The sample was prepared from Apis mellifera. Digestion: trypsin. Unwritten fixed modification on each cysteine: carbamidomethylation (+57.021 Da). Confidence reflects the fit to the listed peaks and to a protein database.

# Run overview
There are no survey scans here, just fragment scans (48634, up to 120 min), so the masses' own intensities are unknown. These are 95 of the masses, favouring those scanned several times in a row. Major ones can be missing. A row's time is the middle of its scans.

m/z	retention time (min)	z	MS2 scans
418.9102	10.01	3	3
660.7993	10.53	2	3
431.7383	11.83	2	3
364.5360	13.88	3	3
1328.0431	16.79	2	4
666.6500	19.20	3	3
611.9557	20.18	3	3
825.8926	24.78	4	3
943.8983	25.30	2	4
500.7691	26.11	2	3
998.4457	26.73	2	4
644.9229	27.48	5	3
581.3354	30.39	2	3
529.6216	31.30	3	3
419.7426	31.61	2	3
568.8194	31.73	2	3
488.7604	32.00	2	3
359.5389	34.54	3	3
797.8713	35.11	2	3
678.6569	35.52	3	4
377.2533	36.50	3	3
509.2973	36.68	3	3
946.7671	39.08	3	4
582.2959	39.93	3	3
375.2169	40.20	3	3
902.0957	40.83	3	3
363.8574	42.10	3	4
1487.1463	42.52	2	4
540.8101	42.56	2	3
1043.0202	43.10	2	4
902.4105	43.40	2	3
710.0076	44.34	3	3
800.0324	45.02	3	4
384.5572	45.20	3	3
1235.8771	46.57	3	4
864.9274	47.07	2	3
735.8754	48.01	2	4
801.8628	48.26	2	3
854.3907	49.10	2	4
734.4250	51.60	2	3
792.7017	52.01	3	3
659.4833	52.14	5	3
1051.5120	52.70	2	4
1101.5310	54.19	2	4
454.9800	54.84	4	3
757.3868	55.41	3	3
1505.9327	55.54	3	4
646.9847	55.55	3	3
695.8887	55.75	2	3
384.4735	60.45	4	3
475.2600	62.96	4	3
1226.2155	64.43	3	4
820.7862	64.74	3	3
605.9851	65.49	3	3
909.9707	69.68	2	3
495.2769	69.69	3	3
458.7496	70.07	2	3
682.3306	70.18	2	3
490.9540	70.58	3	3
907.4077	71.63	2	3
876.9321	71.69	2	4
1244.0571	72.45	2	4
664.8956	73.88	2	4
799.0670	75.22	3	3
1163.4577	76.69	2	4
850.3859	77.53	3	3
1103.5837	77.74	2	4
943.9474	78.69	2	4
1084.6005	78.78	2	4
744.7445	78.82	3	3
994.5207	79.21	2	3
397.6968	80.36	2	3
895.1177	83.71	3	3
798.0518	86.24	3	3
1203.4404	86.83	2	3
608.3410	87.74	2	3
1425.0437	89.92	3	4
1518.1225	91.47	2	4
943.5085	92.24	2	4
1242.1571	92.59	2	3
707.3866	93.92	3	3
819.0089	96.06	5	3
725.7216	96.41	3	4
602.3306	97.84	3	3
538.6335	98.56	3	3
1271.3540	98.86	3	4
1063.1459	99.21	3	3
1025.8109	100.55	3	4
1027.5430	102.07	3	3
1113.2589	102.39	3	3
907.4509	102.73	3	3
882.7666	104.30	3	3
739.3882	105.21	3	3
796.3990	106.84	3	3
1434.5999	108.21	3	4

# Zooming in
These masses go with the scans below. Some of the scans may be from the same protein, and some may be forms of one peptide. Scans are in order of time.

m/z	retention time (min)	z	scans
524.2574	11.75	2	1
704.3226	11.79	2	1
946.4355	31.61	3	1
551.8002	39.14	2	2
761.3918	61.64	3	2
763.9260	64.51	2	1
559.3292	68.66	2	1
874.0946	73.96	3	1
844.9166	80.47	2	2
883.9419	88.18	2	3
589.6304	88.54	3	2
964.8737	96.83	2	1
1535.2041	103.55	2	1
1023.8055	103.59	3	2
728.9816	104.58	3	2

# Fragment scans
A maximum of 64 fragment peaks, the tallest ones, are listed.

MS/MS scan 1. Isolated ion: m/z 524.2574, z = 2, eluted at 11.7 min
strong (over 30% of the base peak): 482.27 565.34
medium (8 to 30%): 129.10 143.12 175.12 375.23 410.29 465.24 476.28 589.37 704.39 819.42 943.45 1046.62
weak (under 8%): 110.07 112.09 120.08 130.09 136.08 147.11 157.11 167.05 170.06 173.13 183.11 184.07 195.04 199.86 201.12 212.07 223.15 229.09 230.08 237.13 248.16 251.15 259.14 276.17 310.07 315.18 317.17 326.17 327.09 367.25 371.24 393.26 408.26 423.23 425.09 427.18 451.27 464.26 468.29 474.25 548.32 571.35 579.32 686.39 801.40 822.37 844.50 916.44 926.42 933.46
Ions assigned:
- y1, 175.12
- y2, 276.17
- y3, 375.23
- y4, 476.28
- y5, 589.37
- y6, 704.39
- y7, 819.42
- y8, 933.46
- b2, 229.09
- y1-H2O, 157.11
- y2-NH3, 259.14
- y5-H2O, 571.35
- y6-H2O, 686.39
- y7-H2O, 801.40
- y8-NH3, 916.44
- b2-NH3, 212.07
- b3-NH3, 327.09
- Imm-R-NH3, 112.09
Peptide candidates:
1. NNDDLTVTR, 99%
Source protein: Electron transfer flavoprotein subunit beta (410308, A0A7M7R479)
Likely co-fragmented peptide: RPIDPPPVR, 2+, precursor 523.81. Ions: b3 367.25, y3 371.24, y4 468.29, b4 482.27, y5 565.34, b5 579.32

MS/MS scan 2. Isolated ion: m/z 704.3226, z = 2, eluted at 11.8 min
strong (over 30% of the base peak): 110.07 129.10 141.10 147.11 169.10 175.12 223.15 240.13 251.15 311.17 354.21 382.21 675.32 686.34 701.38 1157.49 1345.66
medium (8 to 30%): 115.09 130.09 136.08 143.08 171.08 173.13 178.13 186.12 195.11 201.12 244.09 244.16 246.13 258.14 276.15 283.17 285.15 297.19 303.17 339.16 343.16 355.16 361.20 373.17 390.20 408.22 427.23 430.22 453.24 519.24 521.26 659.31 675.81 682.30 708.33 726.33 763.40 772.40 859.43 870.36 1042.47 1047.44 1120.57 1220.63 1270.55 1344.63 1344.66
Ions assigned:
- y1, 147.11
- y2, 276.15
- y3, 390.20
- y4, 519.24
- y5, 682.30
- y9, 1042.47
- y10, 1157.49
- y11, 1270.55
- b2, 251.15
- b7, 726.33
- y1-H2O, 129.10
- y1-NH3, 130.09
- y2-H2O, 258.14
- y3-NH3, 373.17
- b7-H2O, 708.33
- a2, 223.15
- Imm-H, 110.07
- Imm-Y, 136.08
Peptide candidates:
1. HIDTATSYENEK, 99%
Source protein: 1,5-anhydro-D-fructose reductase (LOC411202, A0A7M7R7R4)

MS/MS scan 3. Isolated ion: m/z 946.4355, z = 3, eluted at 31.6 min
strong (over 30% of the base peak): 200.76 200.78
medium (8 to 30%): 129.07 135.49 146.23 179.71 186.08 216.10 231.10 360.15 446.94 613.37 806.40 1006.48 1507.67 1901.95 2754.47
Ions assigned:
- y7, 806.40
- y9, 1006.48
- y14, 1507.67
- b2, 216.10
Peptide candidates:
1. QSVQQQSNLSETPSTSEAESNLETSR, 60%
Source protein: Constitutive coactivator of PPAR-gamma-like protein 1 (LOC413912, A0A7M7GS52), if the peptide is right

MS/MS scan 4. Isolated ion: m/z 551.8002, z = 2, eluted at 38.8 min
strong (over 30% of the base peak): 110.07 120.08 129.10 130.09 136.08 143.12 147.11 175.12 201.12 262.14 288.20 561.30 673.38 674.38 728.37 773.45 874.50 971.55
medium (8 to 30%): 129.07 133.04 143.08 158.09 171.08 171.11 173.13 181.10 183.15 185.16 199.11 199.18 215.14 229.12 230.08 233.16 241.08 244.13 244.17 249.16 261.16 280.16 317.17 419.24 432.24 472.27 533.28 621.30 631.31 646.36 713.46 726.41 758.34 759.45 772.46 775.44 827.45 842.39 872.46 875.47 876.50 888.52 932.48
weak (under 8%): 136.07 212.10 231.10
Ions assigned:
- y1, 175.12
- y2, 288.20
- y5, 561.30
- y6, 674.38
- y7, 773.45
- y8, 874.50
- y9, 971.55
- y1-NH3, 158.09
Peptide candidates:
1. MPTVLSADLR, 99%
Source protein: Electron transfer flavoprotein subunit beta (410308, A0A7M7R479)

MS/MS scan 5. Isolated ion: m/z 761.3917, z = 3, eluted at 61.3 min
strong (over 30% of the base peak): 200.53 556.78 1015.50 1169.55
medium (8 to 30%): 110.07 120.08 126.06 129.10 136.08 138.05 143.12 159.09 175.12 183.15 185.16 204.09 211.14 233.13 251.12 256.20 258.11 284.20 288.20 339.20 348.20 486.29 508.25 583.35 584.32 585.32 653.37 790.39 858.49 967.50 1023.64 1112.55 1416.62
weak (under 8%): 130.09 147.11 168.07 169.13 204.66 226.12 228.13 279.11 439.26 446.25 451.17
Ions assigned:
- y1, 175.12
- y2, 288.20
- y6, 790.39
- y8, 1015.50
- y8^2, 508.25
- y9, 1112.55
- y9^2, 556.78
- y10, 1169.55
- y12, 1416.62
- b5, 583.35
- a2, 185.16
- IAV internal, 284.20
Peptide candidates:
1. LVQEIIAVSCGPPQCQDVIR, 90%
Source protein: Electron transfer flavoprotein subunit beta (410308, A0A7M7R479)

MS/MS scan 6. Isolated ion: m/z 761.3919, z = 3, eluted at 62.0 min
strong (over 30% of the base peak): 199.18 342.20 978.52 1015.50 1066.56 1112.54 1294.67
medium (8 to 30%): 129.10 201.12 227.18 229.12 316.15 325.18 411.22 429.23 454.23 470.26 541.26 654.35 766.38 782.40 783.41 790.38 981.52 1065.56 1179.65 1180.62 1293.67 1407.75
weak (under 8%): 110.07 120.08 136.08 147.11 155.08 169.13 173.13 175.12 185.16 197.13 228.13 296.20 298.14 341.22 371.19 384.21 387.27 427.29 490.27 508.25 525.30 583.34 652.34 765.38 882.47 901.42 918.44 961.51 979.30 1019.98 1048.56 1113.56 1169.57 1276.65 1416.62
The same precursor as scan 5. Recurring here: that scan's b5, y1, y6, y8, y8^2, y9, y10 and y12.
Ions assigned:
- y1, 175.12
- y3, 387.27
- y6, 790.38
- y7, 918.44
- y8, 1015.50
- y8^2, 508.25
- y9, 1112.54
- y10, 1169.57
- y12, 1416.62
- b3, 341.22
- b4, 470.26
- b5, 583.34
- y7-NH3, 901.42
- a2, 185.16
Peptide candidates:
1. LVQEIIAVSCGPPQCQDVIR, 99%
Source protein: Electron transfer flavoprotein subunit beta (410308, A0A7M7R479)

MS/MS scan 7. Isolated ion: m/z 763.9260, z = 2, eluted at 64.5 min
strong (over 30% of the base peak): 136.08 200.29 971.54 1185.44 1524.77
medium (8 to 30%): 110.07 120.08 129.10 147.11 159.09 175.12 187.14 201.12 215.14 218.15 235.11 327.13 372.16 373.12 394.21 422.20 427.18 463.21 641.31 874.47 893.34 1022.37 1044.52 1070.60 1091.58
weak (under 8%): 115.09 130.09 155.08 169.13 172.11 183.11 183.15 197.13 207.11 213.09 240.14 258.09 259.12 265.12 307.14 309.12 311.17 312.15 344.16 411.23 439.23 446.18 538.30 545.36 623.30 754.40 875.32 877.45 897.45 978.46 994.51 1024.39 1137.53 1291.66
Ions assigned:
- y1, 147.11
- y2, 218.15
- y5, 545.36
- y9, 971.54
- y10, 1070.60
- b4, 344.16
- y1-H2O, 129.10
- y1-NH3, 130.09
- y2-NH3, 201.12
- b4-NH3, 327.13
- b5-H2O, 439.23
- b6-H2O, 538.30
- a2, 172.11
Peptide candidates:
1. QAGSIVPDVDTLIAK, 90%
Source protein: Electron transfer flavoprotein subunit beta (410308, A0A7M7R479)
Likely co-fragmented peptide: TLDETENWLYEEGEDCQR, 3+, precursor 762.99. Ions: y1 175.12, b2 215.14, y3 463.21, y7 893.34, y8 1022.37, y9 1185.44

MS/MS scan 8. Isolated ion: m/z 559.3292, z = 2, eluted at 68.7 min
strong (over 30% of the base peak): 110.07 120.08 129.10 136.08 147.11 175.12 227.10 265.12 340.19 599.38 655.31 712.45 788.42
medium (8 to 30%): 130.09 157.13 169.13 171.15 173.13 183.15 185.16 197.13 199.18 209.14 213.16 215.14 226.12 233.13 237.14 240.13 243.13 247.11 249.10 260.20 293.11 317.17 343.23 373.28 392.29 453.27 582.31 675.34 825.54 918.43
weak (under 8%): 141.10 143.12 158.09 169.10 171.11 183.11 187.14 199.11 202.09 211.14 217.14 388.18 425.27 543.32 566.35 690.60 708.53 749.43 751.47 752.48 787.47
Ions assigned:
- y1, 147.11
- y2, 260.20
- y3, 373.28
- y5, 599.38
- y6, 712.45
- y7, 825.54
- b2, 293.11
- y1-H2O, 129.10
- y1-NH3, 130.09
- b3-H2O, 388.18
- a2, 265.12
- LPE internal, 340.19
- ILPE internal, 453.27
- Imm-Y, 136.08
Peptide candidates:
1. EYILPELLK, 99%
Source protein: Constitutive coactivator of PPAR-gamma-like protein 1 (LOC413912, A0A7M7GS52)

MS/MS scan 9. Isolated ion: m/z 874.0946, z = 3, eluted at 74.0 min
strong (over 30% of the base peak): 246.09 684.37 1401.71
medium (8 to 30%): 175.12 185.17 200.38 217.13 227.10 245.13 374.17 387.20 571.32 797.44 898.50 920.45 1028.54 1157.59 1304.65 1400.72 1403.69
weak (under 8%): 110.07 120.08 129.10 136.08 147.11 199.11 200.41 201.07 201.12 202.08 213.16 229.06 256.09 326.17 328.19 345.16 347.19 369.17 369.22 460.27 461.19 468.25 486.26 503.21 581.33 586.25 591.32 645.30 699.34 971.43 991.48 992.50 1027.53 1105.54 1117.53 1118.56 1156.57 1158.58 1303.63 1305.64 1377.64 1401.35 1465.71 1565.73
Ions assigned:
- y1, 147.11
- y3, 347.19
- y4, 460.27
- y5, 591.32
- y8, 920.45
- y9, 991.48
- y10, 1105.54
- y13, 1377.64
- y15, 1565.73
- b2, 213.16
- b3, 328.19
- b5, 486.26
- b11, 1156.57
- y1-H2O, 129.10
- b5-H2O, 468.25
- b6-H2O, 581.33
- a2, 185.17
Peptide candidates:
1. VIDASIMPEVTSGNTNAPTMMIAEK, 99%
Source protein: Glucose dehydrogenase [FAD, quinone] (LOC410733, A0A7M7GC96)
Likely co-fragmented peptide: MNVPFEETLPSLPDR, 2+, precursor 872.93. Ions: y1 175.12, b2 246.09, b3 345.16, y3 387.20, y6 684.37, y7 797.44, y8 898.50, y9 1027.53

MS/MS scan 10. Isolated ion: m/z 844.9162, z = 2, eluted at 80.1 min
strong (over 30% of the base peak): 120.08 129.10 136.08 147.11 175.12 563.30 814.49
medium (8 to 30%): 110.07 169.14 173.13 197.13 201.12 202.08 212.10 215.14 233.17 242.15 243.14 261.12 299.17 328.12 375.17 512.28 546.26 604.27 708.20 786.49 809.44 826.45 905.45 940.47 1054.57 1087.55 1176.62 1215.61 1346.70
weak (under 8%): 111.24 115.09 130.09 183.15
Ions assigned:
- y1, 175.12
- y4, 563.30
- y6, 809.44
- y7, 940.47
- y8, 1087.55
- y9, 1215.61
- b2, 261.12
- b3, 375.17
- y4-NH3, 546.26
- Imm-F, 120.08
- Imm-Y, 136.08
Peptide candidates:
1. YPNVQFMFVPYQR, 99%
Source protein: Glucose dehydrogenase [FAD, quinone] (LOC410733, A0A7M7GC96)

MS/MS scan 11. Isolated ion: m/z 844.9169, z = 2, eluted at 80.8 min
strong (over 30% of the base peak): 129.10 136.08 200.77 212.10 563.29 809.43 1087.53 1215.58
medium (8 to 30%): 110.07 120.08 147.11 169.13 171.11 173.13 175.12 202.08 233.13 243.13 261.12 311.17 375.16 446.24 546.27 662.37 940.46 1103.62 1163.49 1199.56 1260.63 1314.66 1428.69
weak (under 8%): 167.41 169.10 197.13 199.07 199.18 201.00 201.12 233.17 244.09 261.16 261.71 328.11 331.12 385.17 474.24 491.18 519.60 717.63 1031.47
The same precursor as scan 10. Recurring here: scan 10's b2, b3, y1, y4, y6, y7 and y8.
Ions assigned:
- y1, 175.12
- y4, 563.29
- y5, 662.37
- y6, 809.43
- y7, 940.46
- y8, 1087.53
- y9, 1215.58
- y10, 1314.66
- y11, 1428.69
- b2, 261.12
- b3, 375.16
- b4, 474.24
- y4-NH3, 546.27
- a2, 233.13
- a4, 446.24
- VP-CO internal, 169.13
- VP internal, 197.13
- PN internal, 212.10
- PNV internal, 311.17
- Imm-F, 120.08
- Imm-Y, 136.08
Peptide candidates:
1. YPNVQFMFVPYQR, 99%
Source protein: Glucose dehydrogenase [FAD, quinone] (LOC410733, A0A7M7GC96)

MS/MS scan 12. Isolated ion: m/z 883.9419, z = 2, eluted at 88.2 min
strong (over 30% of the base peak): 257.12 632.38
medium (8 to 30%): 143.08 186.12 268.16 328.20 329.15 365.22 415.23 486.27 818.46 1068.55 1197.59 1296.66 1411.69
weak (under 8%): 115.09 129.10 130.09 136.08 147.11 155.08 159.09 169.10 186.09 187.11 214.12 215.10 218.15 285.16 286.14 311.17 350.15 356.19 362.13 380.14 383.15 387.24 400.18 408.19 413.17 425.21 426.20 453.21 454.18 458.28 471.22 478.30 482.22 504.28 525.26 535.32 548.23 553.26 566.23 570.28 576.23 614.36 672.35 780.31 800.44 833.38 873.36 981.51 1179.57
Ions assigned:
- y1, 147.11
- y2, 218.15
- y3, 365.22
- y4, 478.30
- y5, 535.32
- y6, 632.38
- y7, 818.46
- y8, 981.51
- y9, 1068.55
- y10, 1197.59
- y11, 1296.66
- y12, 1411.69
- b2, 143.08
- b3, 257.12
- b4, 356.19
- b5, 471.22
- b6, 570.28
- y1-H2O, 129.10
- y1-NH3, 130.09
- y10-H2O, 1179.57
- b5-H2O, 453.21
- b6-NH3, 553.26
- a2, 115.09
- a4, 328.20
- PG internal, 155.08
- AN internal, 186.09
- NV-CO internal, 186.12
- VD-CO internal, 187.11
- NV internal, 214.12
- VD internal, 215.10
- PGL internal, 268.16
- ANV internal, 285.16
- NVD internal, 329.15
- YW internal, 350.15
- ESY-H2O internal, 362.13
- ESY internal, 380.14
- ANVD internal, 400.18
- PGLF internal, 415.23
- PGLFA internal, 486.27
- Imm-Y, 136.08
- Imm-W, 159.09
Peptide candidates:
1. AANVDVESYWPGLFAK, 99%
Source protein: Large ribosomal subunit protein P1 (406120, A0A7M6USA7)

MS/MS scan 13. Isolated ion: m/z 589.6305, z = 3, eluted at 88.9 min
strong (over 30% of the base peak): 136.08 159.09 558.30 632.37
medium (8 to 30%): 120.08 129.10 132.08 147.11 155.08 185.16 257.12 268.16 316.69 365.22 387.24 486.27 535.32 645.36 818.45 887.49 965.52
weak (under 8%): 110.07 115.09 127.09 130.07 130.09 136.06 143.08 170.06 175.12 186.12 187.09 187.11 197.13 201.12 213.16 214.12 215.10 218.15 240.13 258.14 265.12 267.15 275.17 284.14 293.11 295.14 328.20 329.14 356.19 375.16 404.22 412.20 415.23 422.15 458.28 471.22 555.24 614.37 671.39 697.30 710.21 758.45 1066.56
The same neutral mass as scan 12, at another charge. Shared peaks include scan 12's b4, b5, y1, y2, y3, y5, y6 and y7.
Ions assigned:
- y1, 147.11
- y2, 218.15
- y3, 365.22
- y5, 535.32
- y5^2, 268.16
- y6, 632.37
- y6^2, 316.69
- y7, 818.45
- b2, 143.08
- b3, 257.12
- b4, 356.19
- b5, 471.22
- y1-H2O, 129.10
- y1-NH3, 130.09
- y2-NH3, 201.12
- a2, 115.09
- a4, 328.20
- PG-CO internal, 127.09
- PG internal, 155.08
- NV-CO internal, 186.12
- VD-CO internal, 187.11
- NV internal, 214.12
- VD internal, 215.10
- WP internal, 284.14
- NVD internal, 329.14
- PGLF internal, 415.23
- PGLFA internal, 486.27
- Imm-F, 120.08
- Imm-Y, 136.08
- Imm-W, 159.09
Peptide candidates:
1. AANVDVESYWPGLFAK, 99%
Source protein: Large ribosomal subunit protein P1 (406120, A0A7M6USA7)

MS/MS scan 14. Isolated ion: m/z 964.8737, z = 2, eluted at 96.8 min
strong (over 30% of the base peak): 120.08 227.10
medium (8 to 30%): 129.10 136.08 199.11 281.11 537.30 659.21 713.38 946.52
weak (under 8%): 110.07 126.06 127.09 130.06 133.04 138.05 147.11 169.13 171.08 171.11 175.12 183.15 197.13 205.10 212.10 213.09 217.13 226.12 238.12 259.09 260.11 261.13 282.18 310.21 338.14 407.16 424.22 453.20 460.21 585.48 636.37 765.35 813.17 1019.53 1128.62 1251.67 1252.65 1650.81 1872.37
Ions assigned:
- y2, 281.11
- b2, 259.09
- b3-H2O, 338.14
- EPEP internal, 453.20
- PESDDD internal, 659.21
- Imm-F, 120.08
Peptide candidates:
1. EEPEPESDDDMGFGLFD, 55%
Source protein: Large ribosomal subunit protein P1 (406120, A0A7M6USA7), if the peptide is right

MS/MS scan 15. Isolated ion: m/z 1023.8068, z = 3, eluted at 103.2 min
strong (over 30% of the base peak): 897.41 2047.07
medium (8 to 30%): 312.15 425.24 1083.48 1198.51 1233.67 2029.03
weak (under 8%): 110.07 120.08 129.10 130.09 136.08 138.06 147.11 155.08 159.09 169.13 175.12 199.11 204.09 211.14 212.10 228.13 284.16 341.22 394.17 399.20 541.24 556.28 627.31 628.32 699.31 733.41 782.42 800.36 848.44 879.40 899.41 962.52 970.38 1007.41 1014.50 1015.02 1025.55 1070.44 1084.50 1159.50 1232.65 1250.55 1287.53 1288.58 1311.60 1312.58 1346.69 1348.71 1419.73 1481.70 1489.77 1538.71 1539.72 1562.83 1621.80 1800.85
Ions assigned:
- y1, 147.11
- y3, 394.17
- y4, 541.24
- y6, 699.31
- y7, 800.36
- y8, 897.41
- y9, 1083.48
- y10, 1198.51
- y11, 1311.60
- y13, 1481.70
- y14, 1538.71
- b11, 1159.50
- b12, 1287.53
- y1-H2O, 129.10
- y1-NH3, 130.09
- y8-H2O, 879.40
- y24-H2O^2, 1312.58
- b9-NH3, 970.38
- b10-H2O, 1070.44
- IGG internal, 228.13
- IGGI internal, 341.22
- Imm-F, 120.08
- Imm-W, 159.09
- y14 M+1, 1539.72
Peptide candidates:
1. QAIDDDSNQTAQMIGGILDWPTGTFCSK, 90%
Source protein: Electron transfer flavoprotein subunit beta (410308, A0A7M7R479)

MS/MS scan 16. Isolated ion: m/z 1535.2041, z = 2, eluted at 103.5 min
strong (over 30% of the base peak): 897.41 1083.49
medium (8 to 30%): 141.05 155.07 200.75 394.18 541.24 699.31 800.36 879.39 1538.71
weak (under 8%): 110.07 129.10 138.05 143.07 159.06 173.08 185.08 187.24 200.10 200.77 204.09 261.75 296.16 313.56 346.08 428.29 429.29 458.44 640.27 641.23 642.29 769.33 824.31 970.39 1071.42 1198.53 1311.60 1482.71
Same neutral mass as scan 15, at another charge and at about the same time. Recurring here: scan 15's y4, y6, y7, y8, y9, y10, y11 and y14.
Ions assigned:
- y3, 394.18
- y4, 541.24
- y5, 642.29
- y6, 699.31
- y7, 800.36
- y8, 897.41
- y9, 1083.49
- y10, 1198.53
- y11, 1311.60
- y14, 1538.71
- b2, 200.10
- y1-H2O, 129.10
- y8-H2O, 879.39
- b3-NH3, 296.16
- b6-H2O, 640.27
- b6-NH3, 641.23
- b9-NH3, 970.39
- b10-NH3, 1071.42
- DDD internal, 346.08
Peptide candidates:
1. QAIDDDSNQTAQMIGGILDWPTGTFCSK, 90%
Source protein: Electron transfer flavoprotein subunit beta (410308, A0A7M7R479)

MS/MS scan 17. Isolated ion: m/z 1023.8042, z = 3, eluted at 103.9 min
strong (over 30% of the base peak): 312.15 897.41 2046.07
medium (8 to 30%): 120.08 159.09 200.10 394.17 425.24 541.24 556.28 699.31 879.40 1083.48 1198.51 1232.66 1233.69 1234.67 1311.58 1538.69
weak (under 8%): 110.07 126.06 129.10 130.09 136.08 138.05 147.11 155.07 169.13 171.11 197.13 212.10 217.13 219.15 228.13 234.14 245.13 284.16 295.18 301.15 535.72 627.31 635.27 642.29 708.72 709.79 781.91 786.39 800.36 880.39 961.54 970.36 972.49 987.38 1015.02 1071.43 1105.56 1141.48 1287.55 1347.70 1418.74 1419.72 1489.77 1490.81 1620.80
Same neutral mass as scan 16, in a different charge state and at about the same time. Recurring here: scan 16's y4, y5, y6, y7, y8, y9, y10 and y11.
Ions assigned:
- y1, 147.11
- y2, 234.14
- y3, 394.17
- y4, 541.24
- y5, 642.29
- y6, 699.31
- y7, 800.36
- y8, 897.41
- y9, 1083.48
- y10, 1198.51
- y11, 1311.58
- b2, 200.10
- b9, 987.38
- b12, 1287.55
- y1-H2O, 129.10
- y1-NH3, 130.09
- y8-H2O, 879.40
- y8-NH3, 880.39
- b3-H2O, 295.18
- b9-NH3, 970.36
- b10-NH3, 1071.43
- b11-H2O, 1141.48
- IG internal, 171.11
- MI-CO internal, 217.13
- IGG internal, 228.13
- MI internal, 245.13
- QTA internal, 301.15
- Imm-F, 120.08
- Imm-W, 159.09
Peptide candidates:
1. QAIDDDSNQTAQMIGGILDWPTGTFCSK, 99%
Source protein: Electron transfer flavoprotein subunit beta (410308, A0A7M7R479)

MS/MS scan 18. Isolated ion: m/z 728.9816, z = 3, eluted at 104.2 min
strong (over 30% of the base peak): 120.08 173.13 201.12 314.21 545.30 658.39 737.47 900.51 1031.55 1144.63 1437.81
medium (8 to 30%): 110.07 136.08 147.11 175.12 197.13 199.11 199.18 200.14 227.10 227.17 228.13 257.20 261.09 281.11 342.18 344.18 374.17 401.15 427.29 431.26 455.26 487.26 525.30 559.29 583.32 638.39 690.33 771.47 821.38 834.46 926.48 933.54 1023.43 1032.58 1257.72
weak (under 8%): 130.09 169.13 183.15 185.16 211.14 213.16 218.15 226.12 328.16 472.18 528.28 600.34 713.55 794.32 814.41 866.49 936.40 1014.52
Ions assigned:
- y2, 281.11
- b2, 257.20
- b14^2, 794.32
- Imm-F, 120.08
Peptide candidates:
1. KKEEPEPESDDDMGFGLFD, 60%
Source protein: Large ribosomal subunit protein P1 (406120, A0A7M6USA7), if the peptide is right
Likely co-fragmented peptide: TVLIMELINNVAK, 2+, precursor 729.42. Ions: y1 147.11, b2 201.12, y2 218.15, b3 314.21, b4 427.29, y4 431.26, y5 545.30, y6 658.39, y7 771.47, y8 900.51, y9 1031.55, y11 1257.72

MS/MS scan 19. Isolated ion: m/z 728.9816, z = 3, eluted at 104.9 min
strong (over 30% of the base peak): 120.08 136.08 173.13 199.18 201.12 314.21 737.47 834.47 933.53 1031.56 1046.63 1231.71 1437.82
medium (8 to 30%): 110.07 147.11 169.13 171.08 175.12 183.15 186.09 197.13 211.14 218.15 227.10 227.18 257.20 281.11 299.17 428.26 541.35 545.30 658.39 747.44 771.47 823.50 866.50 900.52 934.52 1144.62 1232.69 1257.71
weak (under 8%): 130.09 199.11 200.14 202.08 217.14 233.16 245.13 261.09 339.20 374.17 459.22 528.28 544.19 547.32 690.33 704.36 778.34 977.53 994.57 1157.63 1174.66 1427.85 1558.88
Ions assigned:
- y2, 281.11
- b2, 257.20
- Imm-F, 120.08
Peptide candidates:
1. KKEEPEPESDDDMGFGLFD, 60%
Source protein: Large ribosomal subunit protein P1 (406120, A0A7M6USA7), if the peptide is right

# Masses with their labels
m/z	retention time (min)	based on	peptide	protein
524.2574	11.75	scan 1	NNDDLTVTR	Electron transfer flavoprotein subunit beta (A0A7M7R479)
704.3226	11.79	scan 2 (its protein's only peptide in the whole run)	HIDTATSYENEK	1,5-anhydro-D-fructose reductase (A0A7M7R7R4) (rests on one peptide)
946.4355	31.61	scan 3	QSVQQQSNLSETPSTSEAESNLETSR (uncertain)	Constitutive coactivator of PPAR-gamma-like protein 1 (A0A7M7GS52), if the peptide is right
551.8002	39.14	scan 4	MPTVLSADLR	Electron transfer flavoprotein subunit beta (A0A7M7R479)
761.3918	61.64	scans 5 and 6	LVQEIIAVSCGPPQCQDVIR	Electron transfer flavoprotein subunit beta (A0A7M7R479)
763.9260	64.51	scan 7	QAGSIVPDVDTLIAK	Electron transfer flavoprotein subunit beta (A0A7M7R479)
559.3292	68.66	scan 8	EYILPELLK	Constitutive coactivator of PPAR-gamma-like protein 1 (A0A7M7GS52)
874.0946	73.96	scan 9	VIDASIMPEVTSGNTNAPTMMIAEK	Glucose dehydrogenase [FAD, quinone] (A0A7M7GC96)
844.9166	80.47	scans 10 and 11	YPNVQFMFVPYQR	Glucose dehydrogenase [FAD, quinone] (A0A7M7GC96)
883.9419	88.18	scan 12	AANVDVESYWPGLFAK	Large ribosomal subunit protein P1 (A0A7M6USA7)
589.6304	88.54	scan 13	AANVDVESYWPGLFAK	Large ribosomal subunit protein P1 (A0A7M6USA7)
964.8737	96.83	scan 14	EEPEPESDDDMGFGLFD (uncertain)	Large ribosomal subunit protein P1 (A0A7M6USA7), if the peptide is right
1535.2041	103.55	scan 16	QAIDDDSNQTAQMIGGILDWPTGTFCSK	Electron transfer flavoprotein subunit beta (A0A7M7R479)
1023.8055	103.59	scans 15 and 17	QAIDDDSNQTAQMIGGILDWPTGTFCSK	Electron transfer flavoprotein subunit beta (A0A7M7R479)
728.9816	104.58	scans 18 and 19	KKEEPEPESDDDMGFGLFD (uncertain)	Large ribosomal subunit protein P1 (A0A7M6USA7), if the peptide is right

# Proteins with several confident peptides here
- Scans 1, 4, 5, 6, 7, 15, 16 and 17: 5 peptides of Electron transfer flavoprotein subunit beta (410308, A0A7M7R479). These scans cover residues 55-74, 123-150, 154-162, 175-184 and 232-246 of its 253 residues.
- Scans 9, 10 and 11: 2 peptides of Glucose dehydrogenase [FAD, quinone] (LOC410733, A0A7M7GC96). These scans cover residues 414-426 and 586-610 of its 625 residues.